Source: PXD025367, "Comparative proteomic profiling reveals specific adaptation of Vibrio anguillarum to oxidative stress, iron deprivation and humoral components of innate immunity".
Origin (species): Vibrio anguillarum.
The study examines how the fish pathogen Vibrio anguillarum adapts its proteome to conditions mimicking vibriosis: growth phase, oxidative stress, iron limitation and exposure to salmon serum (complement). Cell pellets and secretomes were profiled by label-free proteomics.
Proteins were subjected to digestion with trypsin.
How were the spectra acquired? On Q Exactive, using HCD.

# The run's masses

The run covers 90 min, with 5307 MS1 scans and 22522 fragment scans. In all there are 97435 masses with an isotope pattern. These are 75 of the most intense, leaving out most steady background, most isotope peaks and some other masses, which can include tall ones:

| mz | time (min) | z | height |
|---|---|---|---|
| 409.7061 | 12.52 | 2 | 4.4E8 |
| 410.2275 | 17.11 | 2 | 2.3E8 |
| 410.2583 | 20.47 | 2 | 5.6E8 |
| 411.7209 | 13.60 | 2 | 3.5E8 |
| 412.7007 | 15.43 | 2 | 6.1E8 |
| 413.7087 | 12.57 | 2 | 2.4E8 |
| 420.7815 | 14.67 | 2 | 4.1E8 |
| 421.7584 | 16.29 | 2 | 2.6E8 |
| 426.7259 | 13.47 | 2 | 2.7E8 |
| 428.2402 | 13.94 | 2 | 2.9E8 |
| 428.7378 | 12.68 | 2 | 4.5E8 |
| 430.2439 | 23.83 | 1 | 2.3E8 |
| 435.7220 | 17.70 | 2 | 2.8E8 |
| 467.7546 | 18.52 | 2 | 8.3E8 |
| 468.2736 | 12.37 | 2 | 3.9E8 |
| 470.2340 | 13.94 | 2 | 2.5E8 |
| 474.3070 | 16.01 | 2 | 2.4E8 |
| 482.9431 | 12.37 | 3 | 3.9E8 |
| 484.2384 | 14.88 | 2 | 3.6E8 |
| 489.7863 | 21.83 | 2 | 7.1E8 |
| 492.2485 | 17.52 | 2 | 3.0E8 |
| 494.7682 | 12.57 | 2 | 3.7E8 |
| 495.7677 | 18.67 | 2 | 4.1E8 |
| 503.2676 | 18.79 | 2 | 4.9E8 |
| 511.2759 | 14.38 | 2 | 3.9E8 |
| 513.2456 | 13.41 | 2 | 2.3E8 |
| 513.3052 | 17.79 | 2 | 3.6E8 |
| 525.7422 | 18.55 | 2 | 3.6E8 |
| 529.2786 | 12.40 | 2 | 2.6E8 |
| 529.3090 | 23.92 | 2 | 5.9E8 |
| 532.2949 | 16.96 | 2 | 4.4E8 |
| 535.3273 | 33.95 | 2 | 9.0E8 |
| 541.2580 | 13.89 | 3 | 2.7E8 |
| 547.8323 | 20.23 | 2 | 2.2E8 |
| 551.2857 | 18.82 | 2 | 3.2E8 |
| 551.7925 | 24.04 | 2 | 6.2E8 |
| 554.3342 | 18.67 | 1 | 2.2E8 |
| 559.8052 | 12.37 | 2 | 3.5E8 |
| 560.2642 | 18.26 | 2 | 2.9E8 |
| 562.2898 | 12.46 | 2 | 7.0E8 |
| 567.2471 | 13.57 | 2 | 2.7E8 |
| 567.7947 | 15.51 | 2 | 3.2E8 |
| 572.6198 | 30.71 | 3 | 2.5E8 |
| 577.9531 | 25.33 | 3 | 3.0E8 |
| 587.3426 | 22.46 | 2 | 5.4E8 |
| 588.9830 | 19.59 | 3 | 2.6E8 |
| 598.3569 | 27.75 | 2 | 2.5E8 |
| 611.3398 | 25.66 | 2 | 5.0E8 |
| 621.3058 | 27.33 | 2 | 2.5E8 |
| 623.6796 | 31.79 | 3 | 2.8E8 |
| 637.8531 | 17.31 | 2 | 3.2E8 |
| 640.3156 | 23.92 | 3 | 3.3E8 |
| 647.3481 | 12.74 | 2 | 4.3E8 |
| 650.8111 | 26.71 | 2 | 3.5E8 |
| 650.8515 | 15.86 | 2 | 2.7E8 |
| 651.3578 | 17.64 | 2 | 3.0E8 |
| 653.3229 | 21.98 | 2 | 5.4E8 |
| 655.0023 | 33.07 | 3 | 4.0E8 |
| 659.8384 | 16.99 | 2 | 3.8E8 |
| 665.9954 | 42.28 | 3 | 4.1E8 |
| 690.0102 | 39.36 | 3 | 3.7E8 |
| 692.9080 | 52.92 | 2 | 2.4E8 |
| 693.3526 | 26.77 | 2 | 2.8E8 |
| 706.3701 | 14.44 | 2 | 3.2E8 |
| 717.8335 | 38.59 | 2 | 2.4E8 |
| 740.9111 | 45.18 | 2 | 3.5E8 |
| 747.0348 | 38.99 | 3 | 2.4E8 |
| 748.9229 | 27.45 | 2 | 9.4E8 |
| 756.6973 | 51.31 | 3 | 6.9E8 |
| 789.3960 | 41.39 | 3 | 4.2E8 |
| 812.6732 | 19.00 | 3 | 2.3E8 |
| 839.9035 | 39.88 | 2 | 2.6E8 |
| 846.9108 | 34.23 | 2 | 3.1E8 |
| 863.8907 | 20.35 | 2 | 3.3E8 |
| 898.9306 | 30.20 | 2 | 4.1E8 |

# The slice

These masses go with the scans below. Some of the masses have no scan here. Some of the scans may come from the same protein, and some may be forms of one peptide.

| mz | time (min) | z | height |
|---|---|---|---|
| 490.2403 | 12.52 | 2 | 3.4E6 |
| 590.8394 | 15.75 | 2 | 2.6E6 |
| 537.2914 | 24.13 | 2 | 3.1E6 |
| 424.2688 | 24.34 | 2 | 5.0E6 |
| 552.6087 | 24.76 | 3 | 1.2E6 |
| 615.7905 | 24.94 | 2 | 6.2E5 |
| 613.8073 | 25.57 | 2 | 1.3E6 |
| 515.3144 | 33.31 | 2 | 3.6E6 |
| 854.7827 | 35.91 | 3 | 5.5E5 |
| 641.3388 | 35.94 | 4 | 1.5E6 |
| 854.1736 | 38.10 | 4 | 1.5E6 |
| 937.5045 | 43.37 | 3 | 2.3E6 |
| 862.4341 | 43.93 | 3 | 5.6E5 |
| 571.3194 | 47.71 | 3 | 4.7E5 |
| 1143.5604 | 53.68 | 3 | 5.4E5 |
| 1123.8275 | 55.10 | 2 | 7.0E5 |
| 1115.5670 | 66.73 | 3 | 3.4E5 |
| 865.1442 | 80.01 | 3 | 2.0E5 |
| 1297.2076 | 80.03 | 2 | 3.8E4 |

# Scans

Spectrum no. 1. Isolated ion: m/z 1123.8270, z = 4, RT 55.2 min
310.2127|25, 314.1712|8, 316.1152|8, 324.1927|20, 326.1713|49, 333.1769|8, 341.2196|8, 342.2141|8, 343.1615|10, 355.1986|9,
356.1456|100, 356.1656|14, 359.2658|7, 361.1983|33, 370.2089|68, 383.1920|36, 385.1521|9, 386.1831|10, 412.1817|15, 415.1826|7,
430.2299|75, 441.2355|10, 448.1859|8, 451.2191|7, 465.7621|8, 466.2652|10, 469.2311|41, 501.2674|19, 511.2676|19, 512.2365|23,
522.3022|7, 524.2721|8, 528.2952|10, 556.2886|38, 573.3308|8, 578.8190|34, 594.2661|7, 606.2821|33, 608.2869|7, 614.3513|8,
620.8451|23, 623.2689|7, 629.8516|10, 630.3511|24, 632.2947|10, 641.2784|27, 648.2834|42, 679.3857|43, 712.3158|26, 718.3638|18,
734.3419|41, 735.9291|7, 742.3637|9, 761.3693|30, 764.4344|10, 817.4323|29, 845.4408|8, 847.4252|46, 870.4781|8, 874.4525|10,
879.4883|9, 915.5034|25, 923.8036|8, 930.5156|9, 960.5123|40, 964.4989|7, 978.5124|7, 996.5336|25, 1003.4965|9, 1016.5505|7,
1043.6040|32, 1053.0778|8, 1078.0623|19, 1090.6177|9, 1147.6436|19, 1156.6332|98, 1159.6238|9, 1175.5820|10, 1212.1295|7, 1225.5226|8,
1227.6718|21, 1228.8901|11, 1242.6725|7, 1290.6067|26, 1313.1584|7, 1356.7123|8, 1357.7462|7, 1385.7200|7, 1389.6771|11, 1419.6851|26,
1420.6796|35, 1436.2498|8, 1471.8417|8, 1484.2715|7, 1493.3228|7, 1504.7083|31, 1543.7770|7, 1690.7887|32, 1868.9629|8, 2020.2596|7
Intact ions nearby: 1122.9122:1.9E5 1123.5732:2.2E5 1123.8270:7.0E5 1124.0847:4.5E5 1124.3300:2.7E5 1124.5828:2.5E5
Candidate: SITAHHAVLITNVIGTEAYYPEEIPEVGEEAPVLLQNMWR via the M+2 peak, 90%
Protein: Biosynthetic arginine decarboxylase (speA, A0AAW4AKP9)
Ions assigned: y2 = 361.1983, y4 = 606.2821, y5 = 734.3419, y6 = 847.4252, y7 = 960.5123, y9 = 1156.6332, y9++ = 578.8190, y10 = 1227.6718, y11 = 1356.7123, b7 = 718.3638, b8 = 817.4323, b9 = 930.5156, b9++ = 465.7621, b10 = 1043.6040, b10++ = 522.3022, b12++ = 629.8516, b13 = 1357.7462, b13++ = 679.3857, b14++ = 735.9291, b15++ = 764.4344, b17++ = 879.4883, b19++ = 996.5336, b20++ = 1078.0623, b4-H2O = 355.1986, b12-H2O++ = 620.8451, b17-H2O++ = 870.4781, internal PVL = 310.2127, internal GEE = 316.1152, internal PEV = 326.1713, internal PEE = 356.1456, internal PEVG = 383.1920, internal EVGE = 415.1826, internal PEEI = 469.2311, internal PEVGE = 512.2365, internal PEVGEE = 641.2784, b9++ iso1 = 466.2652, b12++ iso1 = 630.3511

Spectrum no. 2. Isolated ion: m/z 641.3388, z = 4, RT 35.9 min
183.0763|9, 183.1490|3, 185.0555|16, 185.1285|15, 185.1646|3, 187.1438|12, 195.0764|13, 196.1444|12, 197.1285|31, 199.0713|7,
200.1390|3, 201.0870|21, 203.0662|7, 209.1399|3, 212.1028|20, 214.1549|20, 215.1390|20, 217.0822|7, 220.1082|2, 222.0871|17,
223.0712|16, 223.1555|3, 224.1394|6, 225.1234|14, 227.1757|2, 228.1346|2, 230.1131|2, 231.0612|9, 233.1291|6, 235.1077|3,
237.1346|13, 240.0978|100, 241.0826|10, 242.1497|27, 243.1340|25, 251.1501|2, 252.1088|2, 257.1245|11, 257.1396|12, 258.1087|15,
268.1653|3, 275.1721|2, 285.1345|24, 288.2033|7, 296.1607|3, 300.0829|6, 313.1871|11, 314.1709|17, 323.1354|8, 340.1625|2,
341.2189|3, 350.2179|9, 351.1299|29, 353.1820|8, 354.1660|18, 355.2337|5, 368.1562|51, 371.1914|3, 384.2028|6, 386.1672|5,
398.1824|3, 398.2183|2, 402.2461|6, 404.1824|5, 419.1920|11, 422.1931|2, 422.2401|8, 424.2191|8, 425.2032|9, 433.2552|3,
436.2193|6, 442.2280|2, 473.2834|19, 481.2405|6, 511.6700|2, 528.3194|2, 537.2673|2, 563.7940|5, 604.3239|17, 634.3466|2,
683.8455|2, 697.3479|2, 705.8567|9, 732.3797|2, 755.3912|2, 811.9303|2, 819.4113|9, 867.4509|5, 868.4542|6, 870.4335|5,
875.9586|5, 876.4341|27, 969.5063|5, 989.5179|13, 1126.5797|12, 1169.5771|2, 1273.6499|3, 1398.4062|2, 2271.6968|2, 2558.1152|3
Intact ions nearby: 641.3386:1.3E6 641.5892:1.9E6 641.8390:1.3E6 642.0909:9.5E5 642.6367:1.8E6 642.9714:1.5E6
Candidate: EQQLEALQLVHFHLGSQMANIR, 99%
Protein: Biosynthetic arginine decarboxylase (speA, A0AAW4AKP9)
Ions assigned: y2 = 288.2033, y3 = 402.2461, y4 = 473.2834, y5 = 604.3239, y6 = 732.3797, y7 = 819.4113, y8 = 876.4341, y9 = 989.5179, y10 = 1126.5797, y10++ = 563.7940, y11 = 1273.6499, y12++ = 705.8567, y13++ = 755.3912, y14++ = 811.9303, y15++ = 875.9586, b2 = 258.1087, b3 = 386.1672, b18+++ = 697.3479, y15-NH3++ = 867.4509, b2-H2O = 240.0978, b2-NH3 = 241.0826, b3-H2O = 368.1562, b4-H2O = 481.2405, a2 = 230.1131, internal LEA-H2O = 296.1607, internal ALQ = 313.1871, internal LEA = 314.1709, internal QLV = 341.2189, internal LVH = 350.2179, internal QLE-H2O = 353.1820, internal LQL = 355.2337, internal QLE = 371.1914, internal VHF = 384.2028, internal FHL = 398.2183, internal HFH = 422.1931, internal QLEA = 442.2280

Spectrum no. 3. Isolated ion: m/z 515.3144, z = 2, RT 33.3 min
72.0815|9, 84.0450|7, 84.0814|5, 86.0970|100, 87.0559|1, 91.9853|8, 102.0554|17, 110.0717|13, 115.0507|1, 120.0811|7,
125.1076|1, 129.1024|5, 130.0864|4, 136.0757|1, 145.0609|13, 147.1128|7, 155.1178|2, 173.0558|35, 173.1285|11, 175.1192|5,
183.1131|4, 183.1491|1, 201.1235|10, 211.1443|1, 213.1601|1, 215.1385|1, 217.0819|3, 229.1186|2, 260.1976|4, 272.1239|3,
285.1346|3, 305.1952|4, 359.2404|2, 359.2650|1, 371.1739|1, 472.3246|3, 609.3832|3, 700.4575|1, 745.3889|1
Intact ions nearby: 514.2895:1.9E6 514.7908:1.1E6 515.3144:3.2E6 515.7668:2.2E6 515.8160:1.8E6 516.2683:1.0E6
Candidate: LSELDLVLK, 75%
Protein: Biosynthetic arginine decarboxylase (speA, A0AAW4AKP9), if the peptide is right
Ions assigned: y1 = 147.1128, y2 = 260.1976, y3 = 359.2650, y6 = 700.4575, b2 = 201.1235, y1-H2O = 129.1024, y1-NH3 = 130.0864, b2-H2O = 183.1131, a2 = 173.1285, internal LV = 213.1601, internal SE = 217.0819, internal LD = 229.1186, V immonium = 72.0815, E-H2O immonium = 84.0450, K-NH3 immonium = 84.0814, L/I immonium = 86.0970, E immonium = 102.0554

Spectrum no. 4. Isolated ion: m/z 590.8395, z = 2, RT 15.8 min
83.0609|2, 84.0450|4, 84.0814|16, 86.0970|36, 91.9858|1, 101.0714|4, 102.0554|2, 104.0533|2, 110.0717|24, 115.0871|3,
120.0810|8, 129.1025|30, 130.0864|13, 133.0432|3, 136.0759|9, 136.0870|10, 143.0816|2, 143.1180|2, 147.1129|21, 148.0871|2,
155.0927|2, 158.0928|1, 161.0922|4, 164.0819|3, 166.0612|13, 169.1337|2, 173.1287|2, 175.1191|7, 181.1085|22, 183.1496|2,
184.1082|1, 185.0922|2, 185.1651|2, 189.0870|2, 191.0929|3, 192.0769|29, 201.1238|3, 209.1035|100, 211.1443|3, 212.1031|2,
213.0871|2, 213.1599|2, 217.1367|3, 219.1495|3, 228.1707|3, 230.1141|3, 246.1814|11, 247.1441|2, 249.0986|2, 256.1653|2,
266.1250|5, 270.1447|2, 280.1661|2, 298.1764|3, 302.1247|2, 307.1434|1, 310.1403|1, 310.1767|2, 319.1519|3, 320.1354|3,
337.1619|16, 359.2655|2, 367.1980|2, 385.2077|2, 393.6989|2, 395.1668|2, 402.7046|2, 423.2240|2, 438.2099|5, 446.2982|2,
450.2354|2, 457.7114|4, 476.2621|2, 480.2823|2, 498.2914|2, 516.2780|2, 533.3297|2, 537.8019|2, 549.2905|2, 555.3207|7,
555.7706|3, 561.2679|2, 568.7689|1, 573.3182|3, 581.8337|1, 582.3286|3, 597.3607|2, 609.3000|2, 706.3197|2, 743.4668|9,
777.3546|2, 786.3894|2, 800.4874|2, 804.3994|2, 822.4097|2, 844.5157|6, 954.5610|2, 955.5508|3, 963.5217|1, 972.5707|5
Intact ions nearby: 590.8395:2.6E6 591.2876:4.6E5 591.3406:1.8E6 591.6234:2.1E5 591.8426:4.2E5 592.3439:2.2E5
Candidate: AHQTPLSSIVK, 99%
Protein: Biosynthetic arginine decarboxylase (speA, A0AAW4AKP9)
Ions assigned: y1 = 147.1129, y2 = 246.1814, y3 = 359.2655, y4 = 446.2982, y5 = 533.3297, y7 = 743.4668, y8 = 844.5157, y9 = 972.5707, y10++ = 555.3207, b2 = 209.1035, b3 = 337.1619, b4 = 438.2099, b8 = 822.4097, y1-H2O = 129.1025, y1-NH3 = 130.0864, y2-H2O = 228.1707, y9-H2O = 954.5610, y9-NH3 = 955.5508, b2-H2O = 191.0929, b3-H2O = 319.1519, b3-NH3 = 320.1354, b8-H2O = 804.3994, b8-H2O++ = 402.7046, a2 = 181.1085, precursor-H2O++ = 581.8337, precursor-NH3++ = 582.3286, internal LS-CO = 173.1287, internal PL-CO = 183.1496, internal IV-CO = 185.1651, internal LS = 201.1238, internal PL = 211.1443, internal QT-H2O = 212.1031, internal IV = 213.1599, internal QT = 230.1141, internal HQ = 266.1250, internal PLS-H2O = 280.1661, internal PLS = 298.1764, internal PLSS = 385.2077, internal PLSSI = 498.2914, internal PLSSIV = 597.3607, Q-NH3 immonium = 84.0450, K-NH3 immonium = 84.0814, L/I immonium = 86.0970, Q immonium = 101.0714, H immonium = 110.0717

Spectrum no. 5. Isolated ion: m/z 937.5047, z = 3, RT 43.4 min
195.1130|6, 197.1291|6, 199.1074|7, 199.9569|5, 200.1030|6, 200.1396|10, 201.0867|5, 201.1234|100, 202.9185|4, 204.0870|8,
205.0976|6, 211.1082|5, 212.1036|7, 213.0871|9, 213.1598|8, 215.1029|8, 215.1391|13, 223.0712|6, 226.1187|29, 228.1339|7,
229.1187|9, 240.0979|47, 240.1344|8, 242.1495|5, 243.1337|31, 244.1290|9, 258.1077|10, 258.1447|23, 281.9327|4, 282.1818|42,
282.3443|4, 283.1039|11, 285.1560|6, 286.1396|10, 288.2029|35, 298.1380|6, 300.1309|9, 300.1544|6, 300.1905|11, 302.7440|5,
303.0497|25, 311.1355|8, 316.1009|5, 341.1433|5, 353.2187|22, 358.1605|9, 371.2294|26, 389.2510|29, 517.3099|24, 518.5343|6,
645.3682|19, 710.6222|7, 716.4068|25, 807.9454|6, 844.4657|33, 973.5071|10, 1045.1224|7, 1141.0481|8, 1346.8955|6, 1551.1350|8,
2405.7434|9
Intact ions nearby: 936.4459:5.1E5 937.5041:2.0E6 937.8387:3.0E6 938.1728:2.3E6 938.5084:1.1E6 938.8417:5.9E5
Candidate: LSVALDKIEVDLEQGNLEQAQQTLR, 90%
Protein: Cytochrome b562 family protein (DYL72_20835, A0A289GI62)
Ions assigned: y2 = 288.2029, y3 = 389.2510, y4 = 517.3099, y5 = 645.3682, y6 = 716.4068, y7 = 844.4657, y8 = 973.5071, b2 = 201.1234, b3 = 300.1905, b4 = 371.2294, b3-H2O = 282.1818, b4-H2O = 353.2187, internal TL-H2O = 197.1291, internal QA = 200.1030, internal NL-CO = 200.1396, internal VD = 215.1029, internal TL = 215.1391, internal NL = 228.1339, internal LD = 229.1187, internal EQ-H2O = 240.0979, internal SVA-H2O = 240.1344, internal IE = 243.1337, internal DK = 244.1290, internal EQ = 258.1077, internal SVA = 258.1447, internal GNL = 285.1560, internal QGN = 300.1309, internal ALD = 300.1544, internal DLE = 358.1605

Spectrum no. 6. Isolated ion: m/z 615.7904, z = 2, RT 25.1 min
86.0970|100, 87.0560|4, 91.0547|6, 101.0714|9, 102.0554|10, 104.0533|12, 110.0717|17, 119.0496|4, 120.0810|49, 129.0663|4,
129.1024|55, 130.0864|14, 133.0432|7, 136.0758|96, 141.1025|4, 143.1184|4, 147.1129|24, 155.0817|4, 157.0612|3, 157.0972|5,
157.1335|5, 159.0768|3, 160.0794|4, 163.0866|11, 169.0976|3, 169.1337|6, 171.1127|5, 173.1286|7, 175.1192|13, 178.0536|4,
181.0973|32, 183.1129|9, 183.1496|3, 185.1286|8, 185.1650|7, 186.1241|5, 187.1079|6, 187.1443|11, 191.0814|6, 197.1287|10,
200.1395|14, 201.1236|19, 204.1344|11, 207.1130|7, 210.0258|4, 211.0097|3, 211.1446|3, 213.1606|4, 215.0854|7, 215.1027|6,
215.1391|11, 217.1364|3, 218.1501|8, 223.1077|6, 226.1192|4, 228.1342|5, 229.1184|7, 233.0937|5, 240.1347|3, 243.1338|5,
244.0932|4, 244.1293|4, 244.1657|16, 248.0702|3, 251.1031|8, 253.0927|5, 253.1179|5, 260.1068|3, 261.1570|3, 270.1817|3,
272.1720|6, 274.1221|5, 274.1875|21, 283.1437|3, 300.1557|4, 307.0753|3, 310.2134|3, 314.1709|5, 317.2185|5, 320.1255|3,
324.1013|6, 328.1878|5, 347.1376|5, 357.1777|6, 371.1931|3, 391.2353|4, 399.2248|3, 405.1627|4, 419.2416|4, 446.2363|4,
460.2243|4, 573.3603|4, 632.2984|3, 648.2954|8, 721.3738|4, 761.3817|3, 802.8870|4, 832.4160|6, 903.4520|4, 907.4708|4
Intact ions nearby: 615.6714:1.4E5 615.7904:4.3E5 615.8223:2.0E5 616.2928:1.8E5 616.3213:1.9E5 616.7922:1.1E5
Candidate: YC(cam)SVC(cam)LMLGK, 95%
Protein: OsmC family protein (ERJ77_07495, A0AAW4BCC6)
Ions assigned: y1 = 147.1129, y2 = 204.1344, y3 = 317.2185, y6 = 721.3738, y8 = 907.4708, b2 = 324.1013, y1-H2O = 129.1024, y1-NH3 = 130.0864, y2-H2O = 186.1241, y2-NH3 = 187.1079, internal C(cam)SV = 347.1376, internal C(cam)LM = 405.1627, internal SVC(cam)L = 460.2243, L/I immonium = 86.0970, M immonium = 104.0533, C(cam) immonium = 133.0432, Y immonium = 136.0758
Further peaks fit a co-eluting peptide: VDIAALSDGDVR (2+), giving y1 = 175.1192, b2 = 215.1027, y2 = 274.1875, b3 = 328.1878, b4 = 399.2248, y4 = 446.2363, y6 = 648.2954, y7 = 761.3817, y8 = 832.4160, y9 = 903.4520

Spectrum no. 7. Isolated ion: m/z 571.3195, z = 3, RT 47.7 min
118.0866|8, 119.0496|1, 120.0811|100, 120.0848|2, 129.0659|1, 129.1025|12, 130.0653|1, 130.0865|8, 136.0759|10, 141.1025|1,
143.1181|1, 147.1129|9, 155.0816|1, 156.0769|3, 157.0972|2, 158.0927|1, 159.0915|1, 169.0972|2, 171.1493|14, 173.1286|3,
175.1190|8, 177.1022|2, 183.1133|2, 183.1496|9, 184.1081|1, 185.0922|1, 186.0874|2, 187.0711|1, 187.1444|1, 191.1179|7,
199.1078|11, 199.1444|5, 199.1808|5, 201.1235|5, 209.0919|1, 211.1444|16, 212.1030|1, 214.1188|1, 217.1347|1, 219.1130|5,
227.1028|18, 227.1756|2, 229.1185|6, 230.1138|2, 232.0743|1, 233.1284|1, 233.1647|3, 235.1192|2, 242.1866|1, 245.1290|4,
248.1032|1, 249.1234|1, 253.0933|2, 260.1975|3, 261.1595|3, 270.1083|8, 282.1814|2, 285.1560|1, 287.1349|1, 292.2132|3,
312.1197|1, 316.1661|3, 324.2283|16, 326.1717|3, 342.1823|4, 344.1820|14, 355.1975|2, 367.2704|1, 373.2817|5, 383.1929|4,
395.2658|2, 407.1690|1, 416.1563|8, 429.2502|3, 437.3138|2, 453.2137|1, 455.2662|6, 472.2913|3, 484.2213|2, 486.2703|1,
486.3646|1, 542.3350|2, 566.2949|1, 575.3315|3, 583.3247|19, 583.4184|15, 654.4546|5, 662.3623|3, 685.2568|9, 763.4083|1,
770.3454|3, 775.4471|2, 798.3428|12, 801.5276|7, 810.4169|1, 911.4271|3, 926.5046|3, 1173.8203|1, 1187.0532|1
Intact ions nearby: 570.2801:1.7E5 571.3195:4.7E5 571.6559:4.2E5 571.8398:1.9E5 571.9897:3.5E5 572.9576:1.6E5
Candidate: YDHPGDLIFAPLLLK, 99%
Protein: Acetolactate synthase (EAY07_10300, A0AAW4B0S5)
Ions assigned: y1 = 147.1129, y2 = 260.1975, y3 = 373.2817, y3++ = 187.1444, y4 = 486.3646, y5 = 583.4184, y5++ = 292.2132, y6 = 654.4546, y7 = 801.5276, b3 = 416.1563, b6 = 685.2568, b7 = 798.3428, b8 = 911.4271, y1-H2O = 129.1025, y1-NH3 = 130.0865, y2-H2O = 242.1866, b4-H2O++ = 248.1032, a7 = 770.3454, internal PGD = 270.1083, internal APL = 282.1814, internal FAP = 316.1661, internal PLL = 324.2283, internal PGDL = 383.1929, internal APLL = 395.2658, internal DHPG = 407.1690, internal IFAP = 429.2502, internal PLLL = 437.3138, F immonium = 120.0811, Y immonium = 136.0759

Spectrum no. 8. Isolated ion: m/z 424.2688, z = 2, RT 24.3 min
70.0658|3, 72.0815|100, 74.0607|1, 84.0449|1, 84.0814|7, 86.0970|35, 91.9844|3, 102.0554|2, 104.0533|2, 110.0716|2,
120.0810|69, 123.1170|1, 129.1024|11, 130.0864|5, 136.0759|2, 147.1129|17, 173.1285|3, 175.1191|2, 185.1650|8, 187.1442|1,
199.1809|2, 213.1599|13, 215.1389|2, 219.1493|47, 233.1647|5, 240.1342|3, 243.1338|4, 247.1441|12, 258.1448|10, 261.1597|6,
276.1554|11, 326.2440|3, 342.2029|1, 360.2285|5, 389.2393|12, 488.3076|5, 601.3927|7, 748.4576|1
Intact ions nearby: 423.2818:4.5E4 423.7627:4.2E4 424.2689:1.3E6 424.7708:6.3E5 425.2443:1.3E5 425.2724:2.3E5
Candidate: VFIVLEK, 99%
Protein: Biosynthetic arginine decarboxylase (speA, A0AAW4AKP9)
Ions assigned: y1 = 147.1129, y2 = 276.1554, y3 = 389.2393, y4 = 488.3076, y5 = 601.3927, y6 = 748.4576, b2 = 247.1441, b3 = 360.2285, y1-H2O = 129.1024, y1-NH3 = 130.0864, y2-H2O = 258.1448, a2 = 219.1493, internal IV-CO = 185.1650, internal IV = 213.1599, internal LE-CO = 215.1389, internal FI-CO = 233.1647, internal LE = 243.1338, internal FI = 261.1597, internal IVL = 326.2440, internal VLE = 342.2029, V immonium = 72.0815, E-H2O immonium = 84.0449, K-NH3 immonium = 84.0814, L/I immonium = 86.0970, E immonium = 102.0554, F immonium = 120.0810

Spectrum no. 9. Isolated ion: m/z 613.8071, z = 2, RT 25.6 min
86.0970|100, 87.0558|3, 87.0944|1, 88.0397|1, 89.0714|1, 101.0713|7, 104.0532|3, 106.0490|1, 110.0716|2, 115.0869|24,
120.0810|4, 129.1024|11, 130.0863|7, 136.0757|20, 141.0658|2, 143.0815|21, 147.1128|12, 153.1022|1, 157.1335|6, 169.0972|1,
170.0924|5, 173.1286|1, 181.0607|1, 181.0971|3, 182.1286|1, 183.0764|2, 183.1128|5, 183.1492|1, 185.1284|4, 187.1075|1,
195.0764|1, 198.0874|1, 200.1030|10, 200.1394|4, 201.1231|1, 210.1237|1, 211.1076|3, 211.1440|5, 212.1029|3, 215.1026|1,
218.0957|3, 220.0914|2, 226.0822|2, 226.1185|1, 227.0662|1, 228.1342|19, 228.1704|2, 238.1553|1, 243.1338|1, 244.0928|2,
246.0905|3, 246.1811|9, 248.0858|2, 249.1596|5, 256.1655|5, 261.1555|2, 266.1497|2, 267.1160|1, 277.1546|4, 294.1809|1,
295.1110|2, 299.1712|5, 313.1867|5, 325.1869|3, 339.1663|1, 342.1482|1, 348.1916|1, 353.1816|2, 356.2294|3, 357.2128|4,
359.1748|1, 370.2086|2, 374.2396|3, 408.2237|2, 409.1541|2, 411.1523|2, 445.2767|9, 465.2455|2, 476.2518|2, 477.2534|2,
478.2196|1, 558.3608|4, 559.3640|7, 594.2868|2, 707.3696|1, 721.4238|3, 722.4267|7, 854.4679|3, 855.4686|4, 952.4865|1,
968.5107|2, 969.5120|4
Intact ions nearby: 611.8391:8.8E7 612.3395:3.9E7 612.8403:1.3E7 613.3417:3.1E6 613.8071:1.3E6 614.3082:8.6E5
Candidate: QDLYLEGFNK, 99%
Protein: Cytochrome b562 family protein (DYL72_20835, A0A289GI62)
Ions assigned: y1 = 147.1128, y2 = 261.1555, y3 = 408.2237, y4 = 465.2455, y5 = 594.2868, y6 = 707.3696, b2 = 244.0928, y1-H2O = 129.1024, y1-NH3 = 130.0863, b2-H2O = 226.0822, b2-NH3 = 227.0662, b3-H2O = 339.1663, a1 = 101.0713, L/I immonium = 86.0970, N immonium = 87.0558, D immonium = 88.0397, F immonium = 120.0810, Y immonium = 136.0757

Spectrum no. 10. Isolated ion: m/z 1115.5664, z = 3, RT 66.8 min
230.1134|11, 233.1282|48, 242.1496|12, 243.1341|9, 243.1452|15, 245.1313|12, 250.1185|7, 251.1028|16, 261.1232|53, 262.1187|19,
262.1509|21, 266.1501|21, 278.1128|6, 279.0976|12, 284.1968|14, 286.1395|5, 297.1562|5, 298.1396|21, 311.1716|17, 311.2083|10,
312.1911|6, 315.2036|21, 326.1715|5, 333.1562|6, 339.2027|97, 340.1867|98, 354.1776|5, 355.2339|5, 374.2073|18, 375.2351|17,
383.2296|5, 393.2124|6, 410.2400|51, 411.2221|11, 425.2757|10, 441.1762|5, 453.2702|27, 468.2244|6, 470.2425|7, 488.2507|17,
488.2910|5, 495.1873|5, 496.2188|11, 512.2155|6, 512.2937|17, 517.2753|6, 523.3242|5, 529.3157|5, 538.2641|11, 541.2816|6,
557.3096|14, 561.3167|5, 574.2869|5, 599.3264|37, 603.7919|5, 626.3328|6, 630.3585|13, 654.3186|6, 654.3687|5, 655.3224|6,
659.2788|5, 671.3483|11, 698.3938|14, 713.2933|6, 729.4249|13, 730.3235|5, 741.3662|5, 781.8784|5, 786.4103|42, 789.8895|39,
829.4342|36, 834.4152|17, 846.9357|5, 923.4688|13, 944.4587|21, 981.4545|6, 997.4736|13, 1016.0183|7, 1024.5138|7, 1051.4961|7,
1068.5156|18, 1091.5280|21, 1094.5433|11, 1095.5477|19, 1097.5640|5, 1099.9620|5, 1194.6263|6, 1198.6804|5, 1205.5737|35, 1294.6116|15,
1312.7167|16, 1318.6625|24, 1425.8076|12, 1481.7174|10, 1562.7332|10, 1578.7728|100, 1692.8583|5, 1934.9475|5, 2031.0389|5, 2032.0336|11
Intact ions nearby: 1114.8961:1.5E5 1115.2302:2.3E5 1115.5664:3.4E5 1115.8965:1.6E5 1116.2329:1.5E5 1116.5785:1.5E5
Candidate: LMPQIAFNYYAPELLPYLNFDMVSHLSR via the M+2 peak, 95%
Protein: LPS-assembly protein LptD (lptD, A0AAW4AY00)
Ions assigned: y2 = 262.1509, y3 = 375.2351, y4 = 512.2937, y5 = 599.3264, y6 = 698.3938, y7 = 829.4342, y8 = 944.4587, y9 = 1091.5280, y10 = 1205.5737, y11 = 1318.6625, y12 = 1481.7174, y12++ = 741.3662, y13 = 1578.7728, y13++ = 789.8895, y17 = 2031.0389, y17++ = 1016.0183, b2 = 245.1313, b4 = 470.2425, b6 = 654.3687, internal APE = 298.1396, internal AFN = 333.1562, internal PQI = 339.2027, internal PEL = 340.1867, internal LPY = 374.2073, internal PQIA = 410.2400, internal APEL = 411.2221, internal NYY = 441.1762, internal PELL = 453.2702, internal PYLN = 488.2507, internal AFNY = 496.2188, internal NYYA = 512.2155, internal YLNF = 538.2641, internal PQIAF = 557.3096, internal PQIAFN = 671.3483, y17 iso1 = 2032.0336

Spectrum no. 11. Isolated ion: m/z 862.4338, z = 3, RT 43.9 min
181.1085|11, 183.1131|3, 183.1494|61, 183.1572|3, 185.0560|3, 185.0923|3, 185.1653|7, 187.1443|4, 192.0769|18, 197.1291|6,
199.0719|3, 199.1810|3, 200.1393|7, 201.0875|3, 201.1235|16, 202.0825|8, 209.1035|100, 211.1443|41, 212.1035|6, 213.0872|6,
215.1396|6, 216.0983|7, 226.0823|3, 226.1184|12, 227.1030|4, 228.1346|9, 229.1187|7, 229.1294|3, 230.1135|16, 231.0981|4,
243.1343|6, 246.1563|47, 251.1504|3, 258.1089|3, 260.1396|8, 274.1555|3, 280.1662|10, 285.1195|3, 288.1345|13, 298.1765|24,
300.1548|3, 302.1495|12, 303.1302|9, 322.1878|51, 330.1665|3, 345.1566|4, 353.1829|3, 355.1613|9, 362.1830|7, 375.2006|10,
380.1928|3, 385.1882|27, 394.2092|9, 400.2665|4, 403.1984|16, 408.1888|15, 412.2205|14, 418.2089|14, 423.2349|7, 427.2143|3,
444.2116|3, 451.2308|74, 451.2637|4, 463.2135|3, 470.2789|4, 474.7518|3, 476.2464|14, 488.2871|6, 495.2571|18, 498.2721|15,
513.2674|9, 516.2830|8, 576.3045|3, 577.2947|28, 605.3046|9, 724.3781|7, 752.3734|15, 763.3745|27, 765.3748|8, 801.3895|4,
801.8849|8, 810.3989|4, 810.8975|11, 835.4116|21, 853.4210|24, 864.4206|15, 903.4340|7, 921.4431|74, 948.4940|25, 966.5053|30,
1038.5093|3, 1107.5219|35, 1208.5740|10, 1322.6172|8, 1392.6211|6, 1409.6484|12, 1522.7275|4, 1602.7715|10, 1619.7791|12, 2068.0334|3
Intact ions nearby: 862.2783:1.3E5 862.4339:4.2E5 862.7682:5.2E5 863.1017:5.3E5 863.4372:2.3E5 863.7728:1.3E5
Candidate: AHIEPGFTIPLSNTWGTWTTEAR, 50% or AHIEPGFTIPISNTWGTWTTEAR, 50%
Mass alone cannot separate the I and L versions.
Protein: LPS-assembly protein LptD (lptD, A0AAW4AY00)
Ions assigned (first sequence): y2 = 246.1563, y3 = 375.2006, y4 = 476.2464, y5 = 577.2947, y6 = 763.3745, y7 = 864.4206, y8 = 921.4431, y9 = 1107.5219, y10 = 1208.5740, y11 = 1322.6172, y12 = 1409.6484, y13 = 1522.7275, y14 = 1619.7791, y14++ = 810.3989, b2 = 209.1035, b3 = 322.1878, b4 = 451.2308, b4++ = 226.1184, b6 = 605.3046, b7 = 752.3734, b8 = 853.4210, b8++ = 427.2143, b9 = 966.5053, y2-NH3 = 229.1294, y4-NH3++ = 230.1135, y8-H2O = 903.4340, y12-NH3 = 1392.6211, y14-H2O++ = 801.3895, y14-NH3++ = 801.8849, b8-H2O = 835.4116, b8-H2O++ = 418.2089, b9-H2O = 948.4940, b9-H2O++ = 474.7518, a2 = 181.1085, a4 = 423.2349, a7 = 724.3781, internal LS-H2O = 183.1131, internal IP-CO = 183.1494, internal TI-CO = 187.1443, internal TI-H2O = 197.1291, internal EA = 201.0875, internal LS = 201.1235, internal SN = 202.0825, internal IP = 211.1443, internal TE-H2O = 213.0872, internal TI = 215.1396, internal NT = 216.0983, internal EP = 227.1030, internal TE = 231.0981, internal IE = 243.1343, internal HI = 251.1504, internal TW-CO = 260.1396, internal PLS-H2O = 280.1662, internal SNT-H2O = 285.1195, internal TW = 288.1345, internal PLS = 298.1765, internal PGF = 302.1495, internal SNT = 303.1302, internal TWG = 345.1566, internal HIE-H2O = 362.1830, internal HIE = 380.1928, internal PGFT = 403.1984, internal PLSN = 412.2205, internal PLSNT = 513.2674, internal PGFTI = 516.2830

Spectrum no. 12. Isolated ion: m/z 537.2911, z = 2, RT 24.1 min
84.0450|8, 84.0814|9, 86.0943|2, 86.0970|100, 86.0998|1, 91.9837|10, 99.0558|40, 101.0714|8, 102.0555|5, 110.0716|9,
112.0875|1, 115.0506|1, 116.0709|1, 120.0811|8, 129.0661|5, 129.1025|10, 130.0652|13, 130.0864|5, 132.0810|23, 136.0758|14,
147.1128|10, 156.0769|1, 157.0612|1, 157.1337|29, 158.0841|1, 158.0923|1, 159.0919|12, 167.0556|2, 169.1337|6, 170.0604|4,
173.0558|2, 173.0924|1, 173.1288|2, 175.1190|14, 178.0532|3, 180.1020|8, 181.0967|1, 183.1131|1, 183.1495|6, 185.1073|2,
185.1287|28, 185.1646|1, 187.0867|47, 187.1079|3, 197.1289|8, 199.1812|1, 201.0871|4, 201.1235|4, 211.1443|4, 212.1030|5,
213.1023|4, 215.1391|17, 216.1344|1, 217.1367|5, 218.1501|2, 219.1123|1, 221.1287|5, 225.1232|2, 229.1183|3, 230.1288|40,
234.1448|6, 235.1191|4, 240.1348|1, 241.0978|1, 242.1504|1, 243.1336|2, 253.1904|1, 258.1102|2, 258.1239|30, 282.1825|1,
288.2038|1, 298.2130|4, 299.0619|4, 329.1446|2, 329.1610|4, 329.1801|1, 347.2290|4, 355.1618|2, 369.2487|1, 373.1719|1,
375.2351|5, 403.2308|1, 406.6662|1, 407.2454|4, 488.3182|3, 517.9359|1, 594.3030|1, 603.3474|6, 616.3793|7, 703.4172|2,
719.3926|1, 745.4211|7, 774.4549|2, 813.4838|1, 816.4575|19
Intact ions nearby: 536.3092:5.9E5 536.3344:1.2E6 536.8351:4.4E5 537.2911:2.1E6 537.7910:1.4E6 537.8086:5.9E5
Candidate: AWAEQLSLR, 98%
Protein: Biosynthetic arginine decarboxylase (speA, A0AAW4AKP9)
Ions assigned: y1 = 175.1190, y2 = 288.2038, y3 = 375.2351, y4 = 488.3182, y5 = 616.3793, y6 = 745.4211, y7 = 816.4575, b2 = 258.1239, b3 = 329.1610, y1-NH3 = 158.0923, a2 = 230.1288, internal AEQ = 329.1446, internal QLS = 329.1801, E-H2O immonium = 84.0450, L/I immonium = 86.0970, Q immonium = 101.0714, E immonium = 102.0555, R-NH3 immonium = 112.0875, W immonium = 159.0919

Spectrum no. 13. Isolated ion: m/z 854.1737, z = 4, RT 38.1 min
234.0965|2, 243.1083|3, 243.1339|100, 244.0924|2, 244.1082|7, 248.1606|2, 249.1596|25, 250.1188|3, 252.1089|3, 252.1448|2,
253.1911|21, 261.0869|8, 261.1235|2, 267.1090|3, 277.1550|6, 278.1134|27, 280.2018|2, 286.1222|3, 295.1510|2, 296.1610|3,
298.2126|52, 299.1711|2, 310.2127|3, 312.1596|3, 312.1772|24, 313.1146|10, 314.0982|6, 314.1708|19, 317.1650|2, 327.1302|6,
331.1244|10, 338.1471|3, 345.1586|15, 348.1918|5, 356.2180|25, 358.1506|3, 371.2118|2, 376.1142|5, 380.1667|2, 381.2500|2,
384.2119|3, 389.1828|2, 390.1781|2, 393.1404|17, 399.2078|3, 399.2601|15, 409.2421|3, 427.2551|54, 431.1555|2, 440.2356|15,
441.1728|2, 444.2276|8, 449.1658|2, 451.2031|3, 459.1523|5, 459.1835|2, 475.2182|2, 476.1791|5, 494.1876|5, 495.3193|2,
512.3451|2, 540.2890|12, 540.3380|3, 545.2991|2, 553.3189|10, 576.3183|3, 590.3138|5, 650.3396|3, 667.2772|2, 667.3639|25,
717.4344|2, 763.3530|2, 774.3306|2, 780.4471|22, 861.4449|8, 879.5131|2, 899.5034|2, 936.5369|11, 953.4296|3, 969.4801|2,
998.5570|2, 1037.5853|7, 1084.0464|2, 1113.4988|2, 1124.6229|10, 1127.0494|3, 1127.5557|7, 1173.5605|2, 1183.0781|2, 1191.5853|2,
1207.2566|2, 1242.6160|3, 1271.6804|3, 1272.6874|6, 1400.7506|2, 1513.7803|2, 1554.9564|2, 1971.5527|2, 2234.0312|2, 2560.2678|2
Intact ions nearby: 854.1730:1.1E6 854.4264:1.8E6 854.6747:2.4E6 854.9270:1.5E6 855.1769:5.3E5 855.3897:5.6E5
Candidate: ALIEIYNDTQSDLSEAHNQFSTGVINLQHR, 99%
Protein: Biosynthetic arginine decarboxylase (speA, A0AAW4AKP9)
Ions assigned: y2 = 312.1772, y3 = 440.2356, y4 = 553.3189, y5 = 667.3639, y6 = 780.4471, y7 = 879.5131, y8 = 936.5369, y9 = 1037.5853, y10 = 1124.6229, y11 = 1271.6804, y13 = 1513.7803, y15++ = 861.4449, y17++ = 969.4801, y20++ = 1127.0494, b3 = 298.2126, b4 = 427.2551, b5 = 540.3380, y2-NH3 = 295.1510, y5-NH3 = 650.3396, b3-H2O = 280.2018, b4-H2O = 409.2421, a4 = 399.2601, a5 = 512.3451, internal NDT-H2O = 313.1146, internal NDT = 331.1244, internal EAH = 338.1471, internal LIE = 356.2180, internal HNQ = 380.1667, internal NQF = 390.1781, internal YND = 393.1404, internal AHNQ = 451.2031, internal NDTQ = 459.1835, internal YNDT = 494.1876, y20++ iso1 = 1127.5557

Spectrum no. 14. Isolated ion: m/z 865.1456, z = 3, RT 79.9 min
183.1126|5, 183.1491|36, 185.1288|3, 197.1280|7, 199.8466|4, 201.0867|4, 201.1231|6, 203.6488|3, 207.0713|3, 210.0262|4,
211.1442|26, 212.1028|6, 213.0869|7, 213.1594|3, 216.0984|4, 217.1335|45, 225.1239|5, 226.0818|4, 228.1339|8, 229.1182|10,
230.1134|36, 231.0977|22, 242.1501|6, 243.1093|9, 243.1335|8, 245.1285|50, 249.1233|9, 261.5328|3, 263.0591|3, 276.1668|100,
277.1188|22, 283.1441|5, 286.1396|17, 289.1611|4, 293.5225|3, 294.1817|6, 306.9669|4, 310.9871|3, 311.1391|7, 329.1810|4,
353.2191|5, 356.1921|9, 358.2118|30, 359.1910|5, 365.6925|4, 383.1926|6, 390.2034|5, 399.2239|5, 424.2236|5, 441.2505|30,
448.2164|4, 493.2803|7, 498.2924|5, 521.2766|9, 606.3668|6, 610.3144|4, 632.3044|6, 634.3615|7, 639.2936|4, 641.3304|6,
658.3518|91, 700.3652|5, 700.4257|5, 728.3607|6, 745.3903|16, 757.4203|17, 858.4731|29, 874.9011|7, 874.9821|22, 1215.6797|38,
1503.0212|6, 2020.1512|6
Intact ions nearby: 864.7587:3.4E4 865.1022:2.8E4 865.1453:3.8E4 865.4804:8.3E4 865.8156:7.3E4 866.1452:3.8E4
Candidate: FEIQNIPIFYLPFLTVPIGDTR, 90%
Protein: LPS-assembly protein LptD (lptD, A0AAW4AY00)
Ions assigned: y2 = 276.1668, y4 = 448.2164, y6 = 658.3518, y7 = 757.4203, y8 = 858.4731, y11 = 1215.6797, b2 = 277.1188, b3 = 390.2034, b5 = 632.3044, b6 = 745.3903, y4-NH3++ = 216.0984, y6-NH3 = 641.3304, b6-NH3 = 728.3607, a2 = 249.1233, internal IGD = 286.1396, internal IQN = 356.1921, internal PIF = 358.2118, internal PIGD = 383.1926, internal IFY = 424.2236, internal PIFY = 521.2766, internal PIFYL = 634.3615

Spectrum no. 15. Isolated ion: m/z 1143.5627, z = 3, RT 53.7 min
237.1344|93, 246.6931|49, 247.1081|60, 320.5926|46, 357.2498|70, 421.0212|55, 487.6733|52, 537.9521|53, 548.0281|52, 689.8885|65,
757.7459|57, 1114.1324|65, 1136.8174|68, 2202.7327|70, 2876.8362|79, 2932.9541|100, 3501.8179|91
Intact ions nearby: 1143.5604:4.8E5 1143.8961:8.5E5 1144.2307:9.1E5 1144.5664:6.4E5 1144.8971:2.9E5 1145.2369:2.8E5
Candidate: VHNIC(cam)DAFNQAIEEYQYPNNYLLVYPIK, 35%
Protein: Biosynthetic arginine decarboxylase (speA, A0AAW4AKP9), if the peptide is right
Ions assigned: y3 = 357.2498, b2 = 237.1344

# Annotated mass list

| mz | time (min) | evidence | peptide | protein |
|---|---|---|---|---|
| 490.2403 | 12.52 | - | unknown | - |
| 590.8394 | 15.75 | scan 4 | AHQTPLSSIVK | speA |
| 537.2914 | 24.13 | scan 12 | AWAEQLSLR | speA |
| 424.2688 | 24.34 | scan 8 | VFIVLEK | speA |
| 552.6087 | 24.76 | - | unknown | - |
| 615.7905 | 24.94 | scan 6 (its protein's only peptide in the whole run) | YC(cam)SVC(cam)LMLGK | OsmC family protein (A0AAW4BCC6) (rests on one peptide) |
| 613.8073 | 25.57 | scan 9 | QDLYLEGFNK | Cytochrome b562 family protein (A0A289GI62) |
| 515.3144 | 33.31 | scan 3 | LSELDLVLK (uncertain) | speA, if the peptide is right |
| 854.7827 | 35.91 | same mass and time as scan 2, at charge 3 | EQQLEALQLVHFHLGSQMANIR | speA |
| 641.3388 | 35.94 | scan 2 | EQQLEALQLVHFHLGSQMANIR | speA |
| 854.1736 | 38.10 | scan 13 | ALIEIYNDTQSDLSEAHNQFSTGVINLQHR | speA |
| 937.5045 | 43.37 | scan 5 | LSVALDKIEVDLEQGNLEQAQQTLR | Cytochrome b562 family protein (A0A289GI62) |
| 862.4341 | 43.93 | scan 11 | AHIEPGFTIPLSNTWGTWTTEAR (I or L uncertain) | lptD |
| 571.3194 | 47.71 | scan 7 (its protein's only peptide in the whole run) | YDHPGDLIFAPLLLK | Acetolactate synthase (A0AAW4B0S5) (rests on one peptide) |
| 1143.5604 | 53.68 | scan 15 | VHNIC(cam)DAFNQAIEEYQYPNNYLLVYPIK (only a guess) | speA, if the peptide is right |
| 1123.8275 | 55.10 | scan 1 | SITAHHAVLITNVIGTEAYYPEEIPEVGEEAPVLLQNMWR via the M+2 peak | speA |
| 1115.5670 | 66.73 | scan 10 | LMPQIAFNYYAPELLPYLNFDMVSHLSR via the M+2 peak | lptD |
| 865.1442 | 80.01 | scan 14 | FEIQNIPIFYLPFLTVPIGDTR | lptD |
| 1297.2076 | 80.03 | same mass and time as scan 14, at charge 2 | FEIQNIPIFYLPFLTVPIGDTR | lptD |

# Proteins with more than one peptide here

- Scans 1, 2, 4, 8, 12 and 13: 6 peptides of Biosynthetic arginine decarboxylase (speA, A0AAW4AKP9). These scans cover residues 45-55, 176-182, 243-264, 347-386 and 399-437 of its 640 residues. Scans 3 and 15 may belong here too.
- Scans 5 and 9: 2 peptides of Cytochrome b562 family protein (DYL72_20835, A0A289GI62). These scans cover residues 71-105 of its 128 residues.
- Scans 10, 11 and 14: 3 peptides of LPS-assembly protein LptD (lptD, A0AAW4AY00). These scans cover residues 198-219, 381-408 and 422-444 of its 789 residues.